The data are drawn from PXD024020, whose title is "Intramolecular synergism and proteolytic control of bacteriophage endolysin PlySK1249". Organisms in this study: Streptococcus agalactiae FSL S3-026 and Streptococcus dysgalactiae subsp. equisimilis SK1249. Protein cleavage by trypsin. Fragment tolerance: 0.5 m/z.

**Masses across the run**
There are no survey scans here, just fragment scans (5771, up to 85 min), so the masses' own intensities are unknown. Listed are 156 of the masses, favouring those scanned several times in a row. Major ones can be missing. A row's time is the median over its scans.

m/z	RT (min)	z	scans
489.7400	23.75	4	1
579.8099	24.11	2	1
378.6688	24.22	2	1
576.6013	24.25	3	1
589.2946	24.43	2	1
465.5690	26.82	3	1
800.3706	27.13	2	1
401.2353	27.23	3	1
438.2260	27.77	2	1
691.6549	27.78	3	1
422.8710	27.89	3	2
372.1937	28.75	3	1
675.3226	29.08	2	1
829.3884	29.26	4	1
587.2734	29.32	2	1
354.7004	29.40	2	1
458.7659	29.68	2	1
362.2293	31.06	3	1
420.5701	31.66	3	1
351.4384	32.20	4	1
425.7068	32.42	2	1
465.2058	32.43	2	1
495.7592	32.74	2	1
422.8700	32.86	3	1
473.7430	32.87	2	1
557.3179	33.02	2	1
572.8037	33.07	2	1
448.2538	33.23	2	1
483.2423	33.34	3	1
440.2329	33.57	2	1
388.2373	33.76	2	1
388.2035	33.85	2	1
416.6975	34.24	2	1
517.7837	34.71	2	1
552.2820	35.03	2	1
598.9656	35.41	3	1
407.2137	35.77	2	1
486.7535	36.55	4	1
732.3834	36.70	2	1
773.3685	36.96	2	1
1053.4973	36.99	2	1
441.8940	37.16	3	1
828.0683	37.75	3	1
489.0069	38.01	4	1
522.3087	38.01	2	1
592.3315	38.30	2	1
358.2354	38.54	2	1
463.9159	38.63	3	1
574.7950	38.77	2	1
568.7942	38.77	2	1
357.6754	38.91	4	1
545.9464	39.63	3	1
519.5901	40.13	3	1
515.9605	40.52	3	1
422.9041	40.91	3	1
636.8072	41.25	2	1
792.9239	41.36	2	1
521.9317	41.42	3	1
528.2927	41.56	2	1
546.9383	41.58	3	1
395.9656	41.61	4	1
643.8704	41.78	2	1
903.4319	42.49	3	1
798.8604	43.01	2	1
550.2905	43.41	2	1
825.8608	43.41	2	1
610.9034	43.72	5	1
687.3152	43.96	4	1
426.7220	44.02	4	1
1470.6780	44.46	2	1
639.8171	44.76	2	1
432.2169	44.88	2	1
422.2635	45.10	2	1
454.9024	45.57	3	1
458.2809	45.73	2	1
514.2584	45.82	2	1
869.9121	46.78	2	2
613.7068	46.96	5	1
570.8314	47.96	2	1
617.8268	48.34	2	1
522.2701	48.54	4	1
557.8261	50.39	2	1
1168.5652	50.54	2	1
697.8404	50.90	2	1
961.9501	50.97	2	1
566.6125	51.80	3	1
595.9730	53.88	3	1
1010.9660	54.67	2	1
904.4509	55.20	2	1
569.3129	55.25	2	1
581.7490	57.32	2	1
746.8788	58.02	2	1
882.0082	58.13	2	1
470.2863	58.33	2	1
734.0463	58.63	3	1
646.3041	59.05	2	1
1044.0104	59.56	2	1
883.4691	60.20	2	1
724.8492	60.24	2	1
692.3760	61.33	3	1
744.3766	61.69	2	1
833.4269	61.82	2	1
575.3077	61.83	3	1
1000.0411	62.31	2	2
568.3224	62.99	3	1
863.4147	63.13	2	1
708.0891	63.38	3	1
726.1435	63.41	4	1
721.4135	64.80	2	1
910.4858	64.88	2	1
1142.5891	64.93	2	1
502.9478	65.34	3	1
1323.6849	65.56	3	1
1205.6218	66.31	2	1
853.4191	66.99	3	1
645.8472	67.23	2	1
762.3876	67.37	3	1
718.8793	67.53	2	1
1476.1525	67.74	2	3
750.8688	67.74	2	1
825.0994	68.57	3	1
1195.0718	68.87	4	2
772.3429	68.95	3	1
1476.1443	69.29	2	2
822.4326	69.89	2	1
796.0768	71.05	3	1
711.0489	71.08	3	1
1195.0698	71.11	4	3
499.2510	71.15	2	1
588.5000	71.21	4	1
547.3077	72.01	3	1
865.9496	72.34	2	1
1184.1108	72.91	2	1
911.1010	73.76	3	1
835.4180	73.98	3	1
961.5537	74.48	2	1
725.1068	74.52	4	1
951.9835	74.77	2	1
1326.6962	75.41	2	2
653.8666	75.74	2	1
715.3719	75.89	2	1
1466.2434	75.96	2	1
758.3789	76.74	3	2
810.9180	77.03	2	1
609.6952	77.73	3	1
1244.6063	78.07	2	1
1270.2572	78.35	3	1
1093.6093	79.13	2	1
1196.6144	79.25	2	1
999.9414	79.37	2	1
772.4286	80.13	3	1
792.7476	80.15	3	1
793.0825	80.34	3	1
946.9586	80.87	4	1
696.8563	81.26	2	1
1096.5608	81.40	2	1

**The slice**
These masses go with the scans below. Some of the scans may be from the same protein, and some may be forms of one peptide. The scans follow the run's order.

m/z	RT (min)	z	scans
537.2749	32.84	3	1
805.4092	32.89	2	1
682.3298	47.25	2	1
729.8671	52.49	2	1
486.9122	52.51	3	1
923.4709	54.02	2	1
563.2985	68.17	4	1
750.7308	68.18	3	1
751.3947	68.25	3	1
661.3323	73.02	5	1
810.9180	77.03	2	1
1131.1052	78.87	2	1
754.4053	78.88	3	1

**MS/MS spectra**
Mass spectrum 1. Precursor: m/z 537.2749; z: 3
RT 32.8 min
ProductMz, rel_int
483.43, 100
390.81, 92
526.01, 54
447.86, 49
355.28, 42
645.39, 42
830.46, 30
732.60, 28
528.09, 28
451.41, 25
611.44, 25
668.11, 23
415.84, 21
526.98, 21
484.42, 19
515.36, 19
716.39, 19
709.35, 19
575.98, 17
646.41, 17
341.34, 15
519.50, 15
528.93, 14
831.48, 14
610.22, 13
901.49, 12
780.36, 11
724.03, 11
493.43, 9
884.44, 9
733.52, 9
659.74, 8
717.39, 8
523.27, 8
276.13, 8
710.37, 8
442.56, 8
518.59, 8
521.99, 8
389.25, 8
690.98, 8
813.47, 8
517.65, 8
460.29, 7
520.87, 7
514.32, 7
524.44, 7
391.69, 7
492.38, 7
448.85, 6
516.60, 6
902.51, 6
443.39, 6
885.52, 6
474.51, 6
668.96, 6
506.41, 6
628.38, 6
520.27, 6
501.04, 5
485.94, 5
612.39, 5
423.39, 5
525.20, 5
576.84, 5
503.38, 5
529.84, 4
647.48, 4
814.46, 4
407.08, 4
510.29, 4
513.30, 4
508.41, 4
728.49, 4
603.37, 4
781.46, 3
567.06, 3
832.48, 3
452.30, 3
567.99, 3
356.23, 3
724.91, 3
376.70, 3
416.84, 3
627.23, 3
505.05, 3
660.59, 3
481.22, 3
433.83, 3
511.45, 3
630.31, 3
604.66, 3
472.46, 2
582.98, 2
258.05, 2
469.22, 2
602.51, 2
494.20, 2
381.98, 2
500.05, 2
Peak identities: y2 276.13 | b6++ 355.28 | y3 389.25 | b7++ 390.81 | y8++ 415.84 | b8++ 447.86 | y9++ 451.41 | y4 460.29 | b9++ 483.43 | y5-H2O 513.30 | b11++ 575.98 | b5 610.22 | b12++ 611.44 | y6 645.39 | y6 13C 646.41 | b13++ or y13++ 668.11 | b6 709.35 | b6 13C 710.37 | y7 716.39 | y7 13C 717.39 | b14++ 732.60 | b7 780.36 | b7 13C 781.46 | y8 830.46 | y8 13C 831.48 | y9-NH3 884.44 | y9-NH3 13C 885.52 | y9 901.49 | y9 13C 902.51
Putative peptide: HHATYVANANAALEK (very strong)

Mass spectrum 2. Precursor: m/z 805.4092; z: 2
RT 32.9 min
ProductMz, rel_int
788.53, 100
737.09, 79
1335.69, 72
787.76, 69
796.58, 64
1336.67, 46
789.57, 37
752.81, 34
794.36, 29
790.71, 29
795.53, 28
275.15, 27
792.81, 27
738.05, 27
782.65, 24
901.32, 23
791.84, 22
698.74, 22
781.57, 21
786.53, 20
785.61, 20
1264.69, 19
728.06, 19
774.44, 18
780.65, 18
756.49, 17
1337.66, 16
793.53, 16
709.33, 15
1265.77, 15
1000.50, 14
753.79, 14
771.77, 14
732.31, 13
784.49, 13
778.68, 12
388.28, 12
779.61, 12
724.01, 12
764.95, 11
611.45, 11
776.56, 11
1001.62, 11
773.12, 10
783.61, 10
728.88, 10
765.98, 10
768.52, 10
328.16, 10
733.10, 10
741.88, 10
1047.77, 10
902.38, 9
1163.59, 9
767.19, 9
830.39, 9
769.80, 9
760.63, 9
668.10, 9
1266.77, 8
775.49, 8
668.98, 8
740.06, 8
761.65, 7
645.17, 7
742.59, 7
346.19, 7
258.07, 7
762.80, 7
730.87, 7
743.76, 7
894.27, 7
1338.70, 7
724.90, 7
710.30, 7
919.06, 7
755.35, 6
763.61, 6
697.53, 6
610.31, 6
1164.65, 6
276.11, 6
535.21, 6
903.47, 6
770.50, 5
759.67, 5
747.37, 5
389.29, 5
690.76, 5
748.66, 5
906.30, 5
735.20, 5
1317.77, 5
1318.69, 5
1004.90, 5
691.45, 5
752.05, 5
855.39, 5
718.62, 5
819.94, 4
Same neutral mass as scan 1, in a different charge state and at about the same time. Recurring here: scan 1's b5, b6, b12++, y3 and y8.
Peak identities: b2 275.15 | b3-H2O 328.16 | b3 346.19 | y3 389.29 | b5 610.31 | b12++ 611.45 | b6-H2O 691.45 | b6 709.33 | b6 13C 710.30 | y14++ 737.09 | parent-H2O++ 796.58 | y8 830.39 | y10 1000.50 | y10 13C 1001.62 | y11 1163.59 | y11 13C 1164.65 | y12 1264.69 | y12 13C 1265.77 | y13 1335.69 | y13 13C 1336.67
Putative peptide: HHATYVANANAALEK (very strong)

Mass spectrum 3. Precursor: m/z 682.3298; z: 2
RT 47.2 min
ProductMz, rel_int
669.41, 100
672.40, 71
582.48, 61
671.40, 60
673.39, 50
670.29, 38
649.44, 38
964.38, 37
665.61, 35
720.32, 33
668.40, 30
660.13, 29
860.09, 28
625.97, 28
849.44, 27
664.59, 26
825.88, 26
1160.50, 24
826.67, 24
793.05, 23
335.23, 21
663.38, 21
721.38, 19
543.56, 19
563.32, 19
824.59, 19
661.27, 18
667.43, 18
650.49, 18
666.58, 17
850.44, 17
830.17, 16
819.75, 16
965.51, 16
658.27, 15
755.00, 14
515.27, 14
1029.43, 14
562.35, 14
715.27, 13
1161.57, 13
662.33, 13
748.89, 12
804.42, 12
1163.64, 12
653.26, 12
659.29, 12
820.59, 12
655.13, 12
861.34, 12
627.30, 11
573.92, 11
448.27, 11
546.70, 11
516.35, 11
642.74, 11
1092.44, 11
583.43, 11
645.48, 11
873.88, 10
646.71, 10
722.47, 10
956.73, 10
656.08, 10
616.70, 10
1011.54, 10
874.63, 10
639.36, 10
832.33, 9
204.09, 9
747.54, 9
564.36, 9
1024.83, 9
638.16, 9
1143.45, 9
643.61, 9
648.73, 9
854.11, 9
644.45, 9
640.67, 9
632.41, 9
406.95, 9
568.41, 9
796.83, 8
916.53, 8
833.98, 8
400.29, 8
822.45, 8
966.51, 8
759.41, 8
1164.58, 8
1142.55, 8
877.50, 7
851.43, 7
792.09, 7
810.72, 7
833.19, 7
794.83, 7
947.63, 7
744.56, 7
Peak identities: y2 204.09 | y3 335.23 | b4 400.29 | y4 448.27 | b5 515.27 | y5 562.35 | y11++ 582.48 | y12++ 625.97 | b6-NH3 627.30 | y6 649.44 | y6 13C 650.49 | b7 715.27 | y7 720.32 | y7 13C 721.38 | y8 849.44 | y8 13C 850.44 | b9 916.53 | y9 964.38 | y9 13C 965.51 | b10-H2O 1011.54 | b10 1029.43 | y10 1092.44 | b11-H2O 1142.55 | b11-NH3 1143.45 | b11 1160.50 | b11 13C 1161.57 | y11 1163.64 | y11 13C 1164.58
Putative peptide: ISAQDEASNLMGK (very strong)

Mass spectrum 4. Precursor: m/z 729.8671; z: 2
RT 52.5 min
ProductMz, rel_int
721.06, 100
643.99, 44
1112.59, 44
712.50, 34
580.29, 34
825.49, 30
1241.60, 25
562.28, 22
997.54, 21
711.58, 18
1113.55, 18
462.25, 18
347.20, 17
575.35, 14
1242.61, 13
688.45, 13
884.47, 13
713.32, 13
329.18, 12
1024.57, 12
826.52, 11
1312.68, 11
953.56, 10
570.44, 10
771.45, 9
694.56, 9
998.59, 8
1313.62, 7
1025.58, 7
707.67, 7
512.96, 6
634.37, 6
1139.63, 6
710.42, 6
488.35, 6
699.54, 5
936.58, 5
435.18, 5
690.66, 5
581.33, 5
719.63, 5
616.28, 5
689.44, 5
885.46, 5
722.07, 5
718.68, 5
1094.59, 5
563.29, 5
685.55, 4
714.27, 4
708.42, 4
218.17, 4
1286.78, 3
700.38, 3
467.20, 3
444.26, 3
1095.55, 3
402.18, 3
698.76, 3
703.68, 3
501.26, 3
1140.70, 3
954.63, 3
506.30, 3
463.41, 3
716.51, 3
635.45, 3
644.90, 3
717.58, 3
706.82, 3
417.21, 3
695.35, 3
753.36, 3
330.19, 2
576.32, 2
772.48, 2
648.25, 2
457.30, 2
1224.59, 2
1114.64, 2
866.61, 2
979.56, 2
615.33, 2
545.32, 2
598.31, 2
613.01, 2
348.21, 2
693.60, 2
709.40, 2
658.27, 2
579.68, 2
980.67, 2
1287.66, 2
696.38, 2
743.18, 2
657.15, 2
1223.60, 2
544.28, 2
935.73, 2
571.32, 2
Peak identities: y2 218.17 | y3-H2O 329.18 | y3 347.20 | b4-H2O 417.21 | b4 435.18 | y4-H2O 444.26 | y4 462.25 | y4 13C 463.41 | b5-H2O 488.35 | b5 506.30 | y10++ 570.44 | y5 575.35 | y5 13C 576.32 | b6-H2O 616.28 | b6 634.37 | b6 13C 635.45 | y11++ 643.99 | y6 688.45 | y6 13C 689.44 | y12++ 694.56 | parent-H2O++ 721.06 | b7-H2O 753.36 | b7 771.45 | b7 13C 772.48 | y7 825.49 | y7 13C 826.52 | b8 884.47 | b8 13C 885.46 | y8-NH3 936.58 | y8 953.56 | y8 13C 954.63 | b9-H2O 979.56 | b9 997.54 | b9 13C 998.59 | y9 1024.57 | y9 13C 1025.58 | b10-H2O 1094.59 | b10 1112.59 | b10 13C 1113.55 | y10 1139.63 | y10 13C 1140.70 | b11-H2O 1223.60 | b11-NH3 1224.59 | b11 1241.60 | b11 13C 1242.61 | b12 1312.68 | b12 13C 1313.62
Putative peptide: ATFDAQHLIDEAK (very strong)

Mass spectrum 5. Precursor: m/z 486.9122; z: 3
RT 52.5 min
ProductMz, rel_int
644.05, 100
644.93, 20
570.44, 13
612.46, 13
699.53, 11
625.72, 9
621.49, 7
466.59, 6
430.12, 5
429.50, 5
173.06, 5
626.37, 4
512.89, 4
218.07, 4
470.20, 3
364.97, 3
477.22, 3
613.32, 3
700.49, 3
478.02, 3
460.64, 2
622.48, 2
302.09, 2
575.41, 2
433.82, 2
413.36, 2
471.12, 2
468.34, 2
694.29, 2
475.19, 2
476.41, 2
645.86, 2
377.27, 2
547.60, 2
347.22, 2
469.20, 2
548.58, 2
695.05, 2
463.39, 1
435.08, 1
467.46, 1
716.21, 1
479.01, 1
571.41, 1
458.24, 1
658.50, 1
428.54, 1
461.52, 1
The same neutral mass as scan 4, in a different charge state and at about the same time. Recurring here: scan 4's y2, y5, y10++ and y11++.
Peak identities: b2 173.06 | y2 218.07 | b3-H2O 302.09 | y7++ 413.36 | y8++ 477.22 | y9++ 512.89 | y10++ 570.44 | y5 575.41 | b11-H2O++ 612.46 | b11++ 621.49 | y11++ 644.05
Putative peptide: ATFDAQHLIDEAK (very strong)

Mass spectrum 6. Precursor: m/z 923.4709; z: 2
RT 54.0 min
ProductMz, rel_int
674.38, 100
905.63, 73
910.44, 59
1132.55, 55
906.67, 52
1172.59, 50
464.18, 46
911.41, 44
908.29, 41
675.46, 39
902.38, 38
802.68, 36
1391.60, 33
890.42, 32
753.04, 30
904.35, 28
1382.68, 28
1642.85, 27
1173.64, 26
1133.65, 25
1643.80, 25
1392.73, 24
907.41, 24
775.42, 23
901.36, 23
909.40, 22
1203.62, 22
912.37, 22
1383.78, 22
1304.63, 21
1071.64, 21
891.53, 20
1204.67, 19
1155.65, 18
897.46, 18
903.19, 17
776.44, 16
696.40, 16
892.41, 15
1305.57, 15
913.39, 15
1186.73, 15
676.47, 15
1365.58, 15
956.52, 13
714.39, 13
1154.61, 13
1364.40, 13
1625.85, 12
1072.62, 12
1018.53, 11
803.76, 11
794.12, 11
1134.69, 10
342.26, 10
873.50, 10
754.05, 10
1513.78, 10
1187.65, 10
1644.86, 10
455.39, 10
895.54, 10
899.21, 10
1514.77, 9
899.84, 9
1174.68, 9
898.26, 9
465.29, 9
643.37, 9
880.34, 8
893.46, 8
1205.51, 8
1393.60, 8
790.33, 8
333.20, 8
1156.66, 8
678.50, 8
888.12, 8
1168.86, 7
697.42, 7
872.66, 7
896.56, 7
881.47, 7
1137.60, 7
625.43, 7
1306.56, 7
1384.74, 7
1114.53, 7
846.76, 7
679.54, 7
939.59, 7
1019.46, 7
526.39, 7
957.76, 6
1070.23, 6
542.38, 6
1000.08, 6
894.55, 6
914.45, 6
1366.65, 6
Peak identities: y3 333.20 | b3 342.26 | b4 455.39 | y4 464.18 | y4 13C 465.29 | b5 542.38 | b6-H2O 625.43 | b6 643.37 | y6 674.38 | y6 13C 675.46 | b7-H2O 696.40 | b7 714.39 | y14++ 753.04 | y7 775.42 | y15++ 802.68 | y8 890.42 | y8 13C 891.53 | b9-NH3 939.59 | b9 956.52 | y9 1018.53 | y9 13C 1019.46 | b10 1071.64 | b10 13C 1072.62 | y10-H2O 1114.53 | y10 1132.55 | y10 13C 1133.65 | b11-H2O 1154.61 | b11-NH3 1155.65 | b11-NH3 13C 1156.66 | b11 1172.59 | b11 13C 1173.64 | y11 1203.62 | y11 13C 1204.67 | y12 1304.63 | y12 13C 1305.57 | b13 1382.68 | b13 13C 1383.78 | y13 1391.60 | y13 13C 1392.73 | b14 1513.78 | b14 13C 1514.77 | b15-NH3 1625.85 | b15 1642.85 | b15 13C 1643.80
Putative peptide: LEVLSTANQDTPIMEGK (very strong)

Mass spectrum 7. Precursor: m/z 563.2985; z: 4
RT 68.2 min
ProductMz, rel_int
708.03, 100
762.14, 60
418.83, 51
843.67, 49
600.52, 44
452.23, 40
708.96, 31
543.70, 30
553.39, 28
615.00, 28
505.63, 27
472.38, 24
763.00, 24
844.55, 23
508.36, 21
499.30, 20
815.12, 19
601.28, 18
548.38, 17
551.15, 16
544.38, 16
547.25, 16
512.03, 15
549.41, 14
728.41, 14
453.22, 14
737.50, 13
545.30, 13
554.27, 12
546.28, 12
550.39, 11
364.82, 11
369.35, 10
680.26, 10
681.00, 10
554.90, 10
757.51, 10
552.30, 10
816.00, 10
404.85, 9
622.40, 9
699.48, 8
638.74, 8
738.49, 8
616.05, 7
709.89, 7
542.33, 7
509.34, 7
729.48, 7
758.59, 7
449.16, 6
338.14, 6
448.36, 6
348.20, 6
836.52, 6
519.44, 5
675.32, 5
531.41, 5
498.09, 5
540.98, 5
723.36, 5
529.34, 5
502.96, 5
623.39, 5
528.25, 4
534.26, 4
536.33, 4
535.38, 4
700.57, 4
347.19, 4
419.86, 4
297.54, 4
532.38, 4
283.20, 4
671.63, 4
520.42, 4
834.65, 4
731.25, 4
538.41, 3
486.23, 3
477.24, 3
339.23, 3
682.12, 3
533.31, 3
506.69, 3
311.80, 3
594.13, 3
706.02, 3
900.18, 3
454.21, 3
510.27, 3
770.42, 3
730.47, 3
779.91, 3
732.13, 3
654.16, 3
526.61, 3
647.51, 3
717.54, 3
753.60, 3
Peak identities: y2 338.14 | y5++ 364.82 | b7++ 369.35 | b8++ 418.83 | y3 452.23 | y3 13C 453.22 | y10+++ 472.38 | b9++ 512.03 | y4-H2O 547.25 | y4-NH3 548.38 | y14+++ or b15+++ 600.52 | y9++ 615.00 | b6 622.40 | b6 13C 623.39 | b12++ 680.26 | y10++ 708.03 | y5 728.41 | y5 13C 729.48 | b7 737.50 | b7 13C 738.49 | y11++ 757.51 | b13++ 762.14 | y12++ 815.12 | b8 836.52 | b14++ 843.67
Putative peptide: KPILGLDVWEHAYYLNYR (very strong)

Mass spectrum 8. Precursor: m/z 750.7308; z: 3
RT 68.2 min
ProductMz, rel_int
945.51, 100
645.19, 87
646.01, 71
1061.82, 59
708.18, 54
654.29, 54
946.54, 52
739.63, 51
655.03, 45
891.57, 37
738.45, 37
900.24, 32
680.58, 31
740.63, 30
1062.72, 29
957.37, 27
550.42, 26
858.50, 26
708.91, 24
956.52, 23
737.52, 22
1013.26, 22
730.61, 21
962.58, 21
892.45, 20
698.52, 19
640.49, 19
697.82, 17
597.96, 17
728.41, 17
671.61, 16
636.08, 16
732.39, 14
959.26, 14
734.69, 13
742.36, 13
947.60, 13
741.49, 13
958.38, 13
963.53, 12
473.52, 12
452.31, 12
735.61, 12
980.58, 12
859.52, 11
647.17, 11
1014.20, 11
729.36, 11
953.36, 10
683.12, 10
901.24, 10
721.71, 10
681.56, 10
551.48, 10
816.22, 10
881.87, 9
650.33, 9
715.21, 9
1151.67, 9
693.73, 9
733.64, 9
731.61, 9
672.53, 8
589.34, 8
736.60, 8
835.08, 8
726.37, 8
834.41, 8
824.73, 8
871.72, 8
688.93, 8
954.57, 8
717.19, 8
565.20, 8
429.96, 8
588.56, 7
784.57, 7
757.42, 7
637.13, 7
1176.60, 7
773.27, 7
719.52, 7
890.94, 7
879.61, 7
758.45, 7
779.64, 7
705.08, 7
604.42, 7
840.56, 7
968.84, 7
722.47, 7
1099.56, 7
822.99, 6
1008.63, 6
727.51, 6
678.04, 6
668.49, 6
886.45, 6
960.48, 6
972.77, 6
The same neutral mass as scan 7, in a different charge state and at about the same time. Recurring here: that scan's b7, b12++, y5, y10++ and y11++.
Peak identities: y3 or b4 452.31 | b6-H2O 604.42 | b11++ 645.19 | b12++ 680.58 | y10++ 708.18 | b7-H2O 719.52 | y5 728.41 | b7 737.52 | y11++ 757.42 | y13++ 871.72 | y6 891.57 | y6 13C 892.45 | y14++ or b15++ 900.24 | y15++ 956.52 | b16++ 957.37 | y7 962.58 | y7 13C 963.53 | y16++ 1013.26 | y17++ 1061.82 | y8 1099.56 | b10 1151.67
Putative peptide: KPILGLDVWEHAYYLNYR (very strong)

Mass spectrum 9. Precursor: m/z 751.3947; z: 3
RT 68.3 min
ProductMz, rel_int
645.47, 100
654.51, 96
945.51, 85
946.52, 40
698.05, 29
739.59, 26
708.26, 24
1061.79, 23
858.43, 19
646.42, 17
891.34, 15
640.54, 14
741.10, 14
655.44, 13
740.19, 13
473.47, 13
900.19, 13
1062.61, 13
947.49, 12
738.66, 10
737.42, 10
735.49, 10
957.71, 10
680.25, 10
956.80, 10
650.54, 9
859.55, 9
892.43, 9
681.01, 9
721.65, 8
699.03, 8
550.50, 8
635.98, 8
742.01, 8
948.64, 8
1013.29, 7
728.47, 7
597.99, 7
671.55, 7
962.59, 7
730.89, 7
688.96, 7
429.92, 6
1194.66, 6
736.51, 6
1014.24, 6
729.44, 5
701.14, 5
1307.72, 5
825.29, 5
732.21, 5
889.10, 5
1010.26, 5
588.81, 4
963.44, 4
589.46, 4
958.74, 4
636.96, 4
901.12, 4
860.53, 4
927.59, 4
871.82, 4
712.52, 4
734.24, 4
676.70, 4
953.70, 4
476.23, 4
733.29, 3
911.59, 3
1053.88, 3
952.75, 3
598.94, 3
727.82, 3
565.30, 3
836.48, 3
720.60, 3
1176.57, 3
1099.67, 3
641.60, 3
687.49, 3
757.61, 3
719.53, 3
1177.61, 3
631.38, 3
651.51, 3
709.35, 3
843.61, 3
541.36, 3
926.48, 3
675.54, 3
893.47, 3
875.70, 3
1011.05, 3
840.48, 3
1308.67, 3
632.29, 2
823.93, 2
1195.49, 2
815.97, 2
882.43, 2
Peak identities: b12++ 680.25 | y10++ 708.26 | b7 737.42 | b8 836.48 | b15++ 900.19 | y7-H2O 945.51 | y7-H2O 13C 946.52 | b16++ 957.71
Putative peptide: KPILGLDVWEHAYYLN(deam)YR picked at isotope +1 (weak); alternatively KPILGLDVWEHAYYLNYR picked at isotope +2 (very weak)
A deamidated peptide is hard to tell from a heavier isotope of the unmodified one.

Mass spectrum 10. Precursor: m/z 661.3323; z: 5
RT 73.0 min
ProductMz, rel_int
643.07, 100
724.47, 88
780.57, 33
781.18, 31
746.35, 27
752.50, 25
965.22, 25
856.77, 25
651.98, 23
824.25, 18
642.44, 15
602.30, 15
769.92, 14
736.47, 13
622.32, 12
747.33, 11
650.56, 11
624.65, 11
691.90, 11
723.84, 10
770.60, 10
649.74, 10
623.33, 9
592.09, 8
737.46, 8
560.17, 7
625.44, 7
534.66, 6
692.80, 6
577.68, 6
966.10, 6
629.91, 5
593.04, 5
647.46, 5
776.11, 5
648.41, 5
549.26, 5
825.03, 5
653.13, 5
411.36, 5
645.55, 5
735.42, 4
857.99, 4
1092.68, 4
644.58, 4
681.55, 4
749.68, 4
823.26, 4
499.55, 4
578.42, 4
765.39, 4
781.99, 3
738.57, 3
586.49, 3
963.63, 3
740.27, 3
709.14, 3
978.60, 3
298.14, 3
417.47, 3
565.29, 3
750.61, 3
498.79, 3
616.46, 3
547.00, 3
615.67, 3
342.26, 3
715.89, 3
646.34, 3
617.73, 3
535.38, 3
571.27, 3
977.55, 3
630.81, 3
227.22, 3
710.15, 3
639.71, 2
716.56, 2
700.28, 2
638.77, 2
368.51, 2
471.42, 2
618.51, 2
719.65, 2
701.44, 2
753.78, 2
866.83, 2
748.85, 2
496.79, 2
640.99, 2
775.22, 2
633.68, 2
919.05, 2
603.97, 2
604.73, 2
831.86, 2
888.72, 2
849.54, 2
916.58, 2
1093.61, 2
Peak identities: b3 298.14 | b4 411.36 | y15+++ or y10++ 592.09 | y18+++ 691.90 | b7 736.47 | b7 13C 737.46 | y19+++ 746.35 | y20+++ 769.92 | y21+++ 824.25 | y22+++ 856.77
Putative peptide: AIILPDLPYAYDALEPHIDAETMTLHHDK (strong)

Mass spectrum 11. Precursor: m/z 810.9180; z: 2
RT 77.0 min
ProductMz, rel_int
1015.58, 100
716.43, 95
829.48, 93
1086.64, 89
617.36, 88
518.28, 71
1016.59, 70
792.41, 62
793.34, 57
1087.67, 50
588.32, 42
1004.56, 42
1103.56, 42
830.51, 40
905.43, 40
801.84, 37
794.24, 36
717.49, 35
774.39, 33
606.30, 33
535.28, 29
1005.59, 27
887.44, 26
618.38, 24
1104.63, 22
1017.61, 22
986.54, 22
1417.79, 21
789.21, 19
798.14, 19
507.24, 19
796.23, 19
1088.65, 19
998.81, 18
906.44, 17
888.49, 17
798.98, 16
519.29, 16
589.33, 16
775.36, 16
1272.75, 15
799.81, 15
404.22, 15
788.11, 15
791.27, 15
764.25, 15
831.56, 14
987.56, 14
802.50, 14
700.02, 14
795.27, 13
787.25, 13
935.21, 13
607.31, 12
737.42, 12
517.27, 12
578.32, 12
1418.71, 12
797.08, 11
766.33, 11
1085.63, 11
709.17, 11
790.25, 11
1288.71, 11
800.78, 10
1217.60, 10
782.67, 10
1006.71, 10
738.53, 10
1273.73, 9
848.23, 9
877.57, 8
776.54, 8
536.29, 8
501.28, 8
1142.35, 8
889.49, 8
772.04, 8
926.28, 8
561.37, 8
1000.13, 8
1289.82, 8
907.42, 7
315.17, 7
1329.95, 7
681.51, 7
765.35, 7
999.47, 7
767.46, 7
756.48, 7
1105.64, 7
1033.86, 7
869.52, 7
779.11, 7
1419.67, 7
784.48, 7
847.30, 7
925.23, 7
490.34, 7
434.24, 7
Peak identities: y3-H2O 315.17 | y4 404.22 | y5-NH3 501.28 | a5 507.24 | b5-H2O 517.27 | y5 518.28 | y5 13C 519.29 | b5 535.28 | b5 13C 536.29 | a6 578.32 | b6-H2O 588.32 | b6-H2O 13C 589.33 | b6 606.30 | b6 13C 607.31 | y6 617.36 | y6 13C 618.38 | y13++ 709.17 | y7 716.43 | y7 13C 717.49 | y14++ 737.42 | b7-H2O 774.39 | b7-H2O 13C 775.36 | b7 792.41 | parent-H2O++ 801.84 | y8 829.48 | y8 13C 830.51 | b8-H2O 887.44 | b8-H2O 13C 888.49 | b8 905.43 | b8 13C 906.44 | b9-H2O 986.54 | b9-H2O 13C 987.56 | b9 1004.56 | b9 13C 1005.59 | y9 1015.58 | y9 13C 1016.59 | b10-H2O 1085.63 | y10 1086.64 | y10 13C 1087.67 | b10 1103.56 | b10 13C 1104.63 | b11 1217.60 | y11 1272.75 | y11 13C 1273.73 | b12 1288.71 | b12 13C 1289.82 | b13 1417.79 | b13 13C 1418.71
Putative peptide: FGSGWAWLVVNAEGK (very strong)

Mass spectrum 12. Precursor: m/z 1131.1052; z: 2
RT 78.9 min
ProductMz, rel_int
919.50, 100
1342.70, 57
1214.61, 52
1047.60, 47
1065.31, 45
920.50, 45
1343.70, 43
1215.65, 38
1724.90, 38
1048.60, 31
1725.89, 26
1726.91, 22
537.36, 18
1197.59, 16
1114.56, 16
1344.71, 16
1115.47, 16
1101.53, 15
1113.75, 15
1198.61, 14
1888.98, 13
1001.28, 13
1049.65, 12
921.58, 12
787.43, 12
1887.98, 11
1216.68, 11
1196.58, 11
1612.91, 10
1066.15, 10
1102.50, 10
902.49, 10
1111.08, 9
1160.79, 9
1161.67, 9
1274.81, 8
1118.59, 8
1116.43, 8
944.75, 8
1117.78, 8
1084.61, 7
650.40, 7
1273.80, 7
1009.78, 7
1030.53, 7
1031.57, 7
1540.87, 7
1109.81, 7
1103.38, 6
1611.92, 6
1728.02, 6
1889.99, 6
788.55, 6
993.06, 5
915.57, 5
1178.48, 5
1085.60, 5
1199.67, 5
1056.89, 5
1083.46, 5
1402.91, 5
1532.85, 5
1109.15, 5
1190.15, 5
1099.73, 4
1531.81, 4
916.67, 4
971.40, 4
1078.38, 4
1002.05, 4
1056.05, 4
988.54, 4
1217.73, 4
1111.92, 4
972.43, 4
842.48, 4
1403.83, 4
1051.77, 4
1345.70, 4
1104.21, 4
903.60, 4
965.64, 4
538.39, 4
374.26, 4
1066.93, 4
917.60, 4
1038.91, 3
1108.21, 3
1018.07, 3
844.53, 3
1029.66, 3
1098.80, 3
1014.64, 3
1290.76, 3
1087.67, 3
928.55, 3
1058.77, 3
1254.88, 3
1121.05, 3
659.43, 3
Peak identities: y3 374.26 | y4 537.36 | y4 13C 538.39 | y5 650.40 | b8-NH3 842.48 | y8-NH3 902.49 | y8-NH3 13C 903.60 | y8 919.50 | y8 13C 920.50 | b9-NH3 971.40 | b9 988.54 | b18++ 1001.28 | y9-H2O 1029.66 | y9 1047.60 | y9 13C 1048.60 | b19++ 1065.31 | b10-H2O 1083.46 | b10 1101.53 | b10 13C 1102.50 | y10 1160.79 | b11-H2O 1196.58 | b11-NH3 1197.59 | b11-NH3 13C 1198.61 | b11 1214.61 | b11 13C 1215.65 | y11 1273.80 | b12 1342.70 | b12 13C 1343.70 | y12 1402.91 | y12 13C 1403.83 | y13 1531.81 | y13 13C 1532.85 | b14 1540.87 | b15 1611.92 | b16 1724.90 | b16 13C 1725.89 | b17 1887.98 | b17 13C 1888.98
Putative peptide: LANSSAWEELLKPTAIYLQN (strong)

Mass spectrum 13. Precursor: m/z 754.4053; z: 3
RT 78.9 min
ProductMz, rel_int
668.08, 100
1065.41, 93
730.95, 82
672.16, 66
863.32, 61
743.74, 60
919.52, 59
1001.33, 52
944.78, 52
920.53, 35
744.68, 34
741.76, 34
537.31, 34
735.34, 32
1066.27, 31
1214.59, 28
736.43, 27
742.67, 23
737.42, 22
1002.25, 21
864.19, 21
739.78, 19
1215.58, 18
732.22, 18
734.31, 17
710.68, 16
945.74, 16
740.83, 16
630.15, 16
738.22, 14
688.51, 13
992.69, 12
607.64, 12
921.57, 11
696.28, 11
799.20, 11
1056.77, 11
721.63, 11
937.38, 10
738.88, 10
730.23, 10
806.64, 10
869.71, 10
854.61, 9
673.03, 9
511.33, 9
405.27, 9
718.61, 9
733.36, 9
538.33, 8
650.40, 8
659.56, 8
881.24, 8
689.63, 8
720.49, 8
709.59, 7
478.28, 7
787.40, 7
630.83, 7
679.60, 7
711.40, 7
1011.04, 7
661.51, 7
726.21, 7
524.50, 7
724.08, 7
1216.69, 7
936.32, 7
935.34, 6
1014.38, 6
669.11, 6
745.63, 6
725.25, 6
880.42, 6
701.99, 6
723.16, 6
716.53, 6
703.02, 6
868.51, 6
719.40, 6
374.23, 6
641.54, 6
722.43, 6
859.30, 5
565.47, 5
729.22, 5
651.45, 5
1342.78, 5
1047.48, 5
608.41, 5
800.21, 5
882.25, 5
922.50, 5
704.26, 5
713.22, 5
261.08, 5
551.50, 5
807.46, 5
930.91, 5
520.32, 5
The same neutral mass as scan 12, at another charge and at about the same time. The peaks in common include that scan's b12, b18++, b19++, y3, y4, y5, y8 and y9.
Peak identities: y2 261.08 | y3 374.23 | y4-NH3 520.32 | y4 537.31 | y4 13C 538.33 | b10++ 551.50 | b11++ 607.64 | y5 650.40 | b12++ 672.16 | y12++ 701.99 | b13++ 720.49 | y6 721.63 | y6 13C 722.43 | b7 730.23 | b15++ 806.64 | b16++ 863.32 | y8 919.52 | y8 13C 920.53 | b17++ 944.78 | b18++ 1001.33 | y9 1047.48 | b19++ 1065.41 | b11 1214.59 | b11 13C 1215.58 | b12 1342.78
Putative peptide: LANSSAWEELLKPTAIYLQN (strong)

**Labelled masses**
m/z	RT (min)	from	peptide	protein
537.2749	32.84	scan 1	HHATYVANANAALEK	sodA
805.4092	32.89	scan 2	HHATYVANANAALEK	sodA
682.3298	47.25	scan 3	ISAQDEASNLMGK	Cell division protein DivIVA (X5KFI1)
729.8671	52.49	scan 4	ATFDAQHLIDEAK	Cell division protein DivIVA (X5KFI1)
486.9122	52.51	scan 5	ATFDAQHLIDEAK	Cell division protein DivIVA (X5KFI1)
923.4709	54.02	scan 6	LEVLSTANQDTPIMEGK	sodA
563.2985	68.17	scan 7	KPILGLDVWEHAYYLNYR	sodA
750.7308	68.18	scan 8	KPILGLDVWEHAYYLNYR	sodA
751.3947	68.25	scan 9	KPILGLDVWEHAYYLN(deam)YR picked at isotope +1 (uncertain)	sodA
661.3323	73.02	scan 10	AIILPDLPYAYDALEPHIDAETMTLHHDK	sodA
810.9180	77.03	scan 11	FGSGWAWLVVNAEGK	sodA
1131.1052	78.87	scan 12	LANSSAWEELLKPTAIYLQN	Cell division protein DivIVA (X5KFI1)
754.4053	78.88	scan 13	LANSSAWEELLKPTAIYLQN	Cell division protein DivIVA (X5KFI1)

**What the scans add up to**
- Scans 1, 2, 6, 7, 8, 9, 10 and 11: 5 peptides of Superoxide dismutase [Mn/Fe] (sodA, P0A4J5). These scans cover residues 2-45 and 125-174 of its 202 residues.
- Scans 3, 4, 5, 12 and 13: 3 peptides of Cell division protein DivIVA (AX245_10955, X5KFI1). These scans cover residues 83-108 and 153-172 of its 256 residues.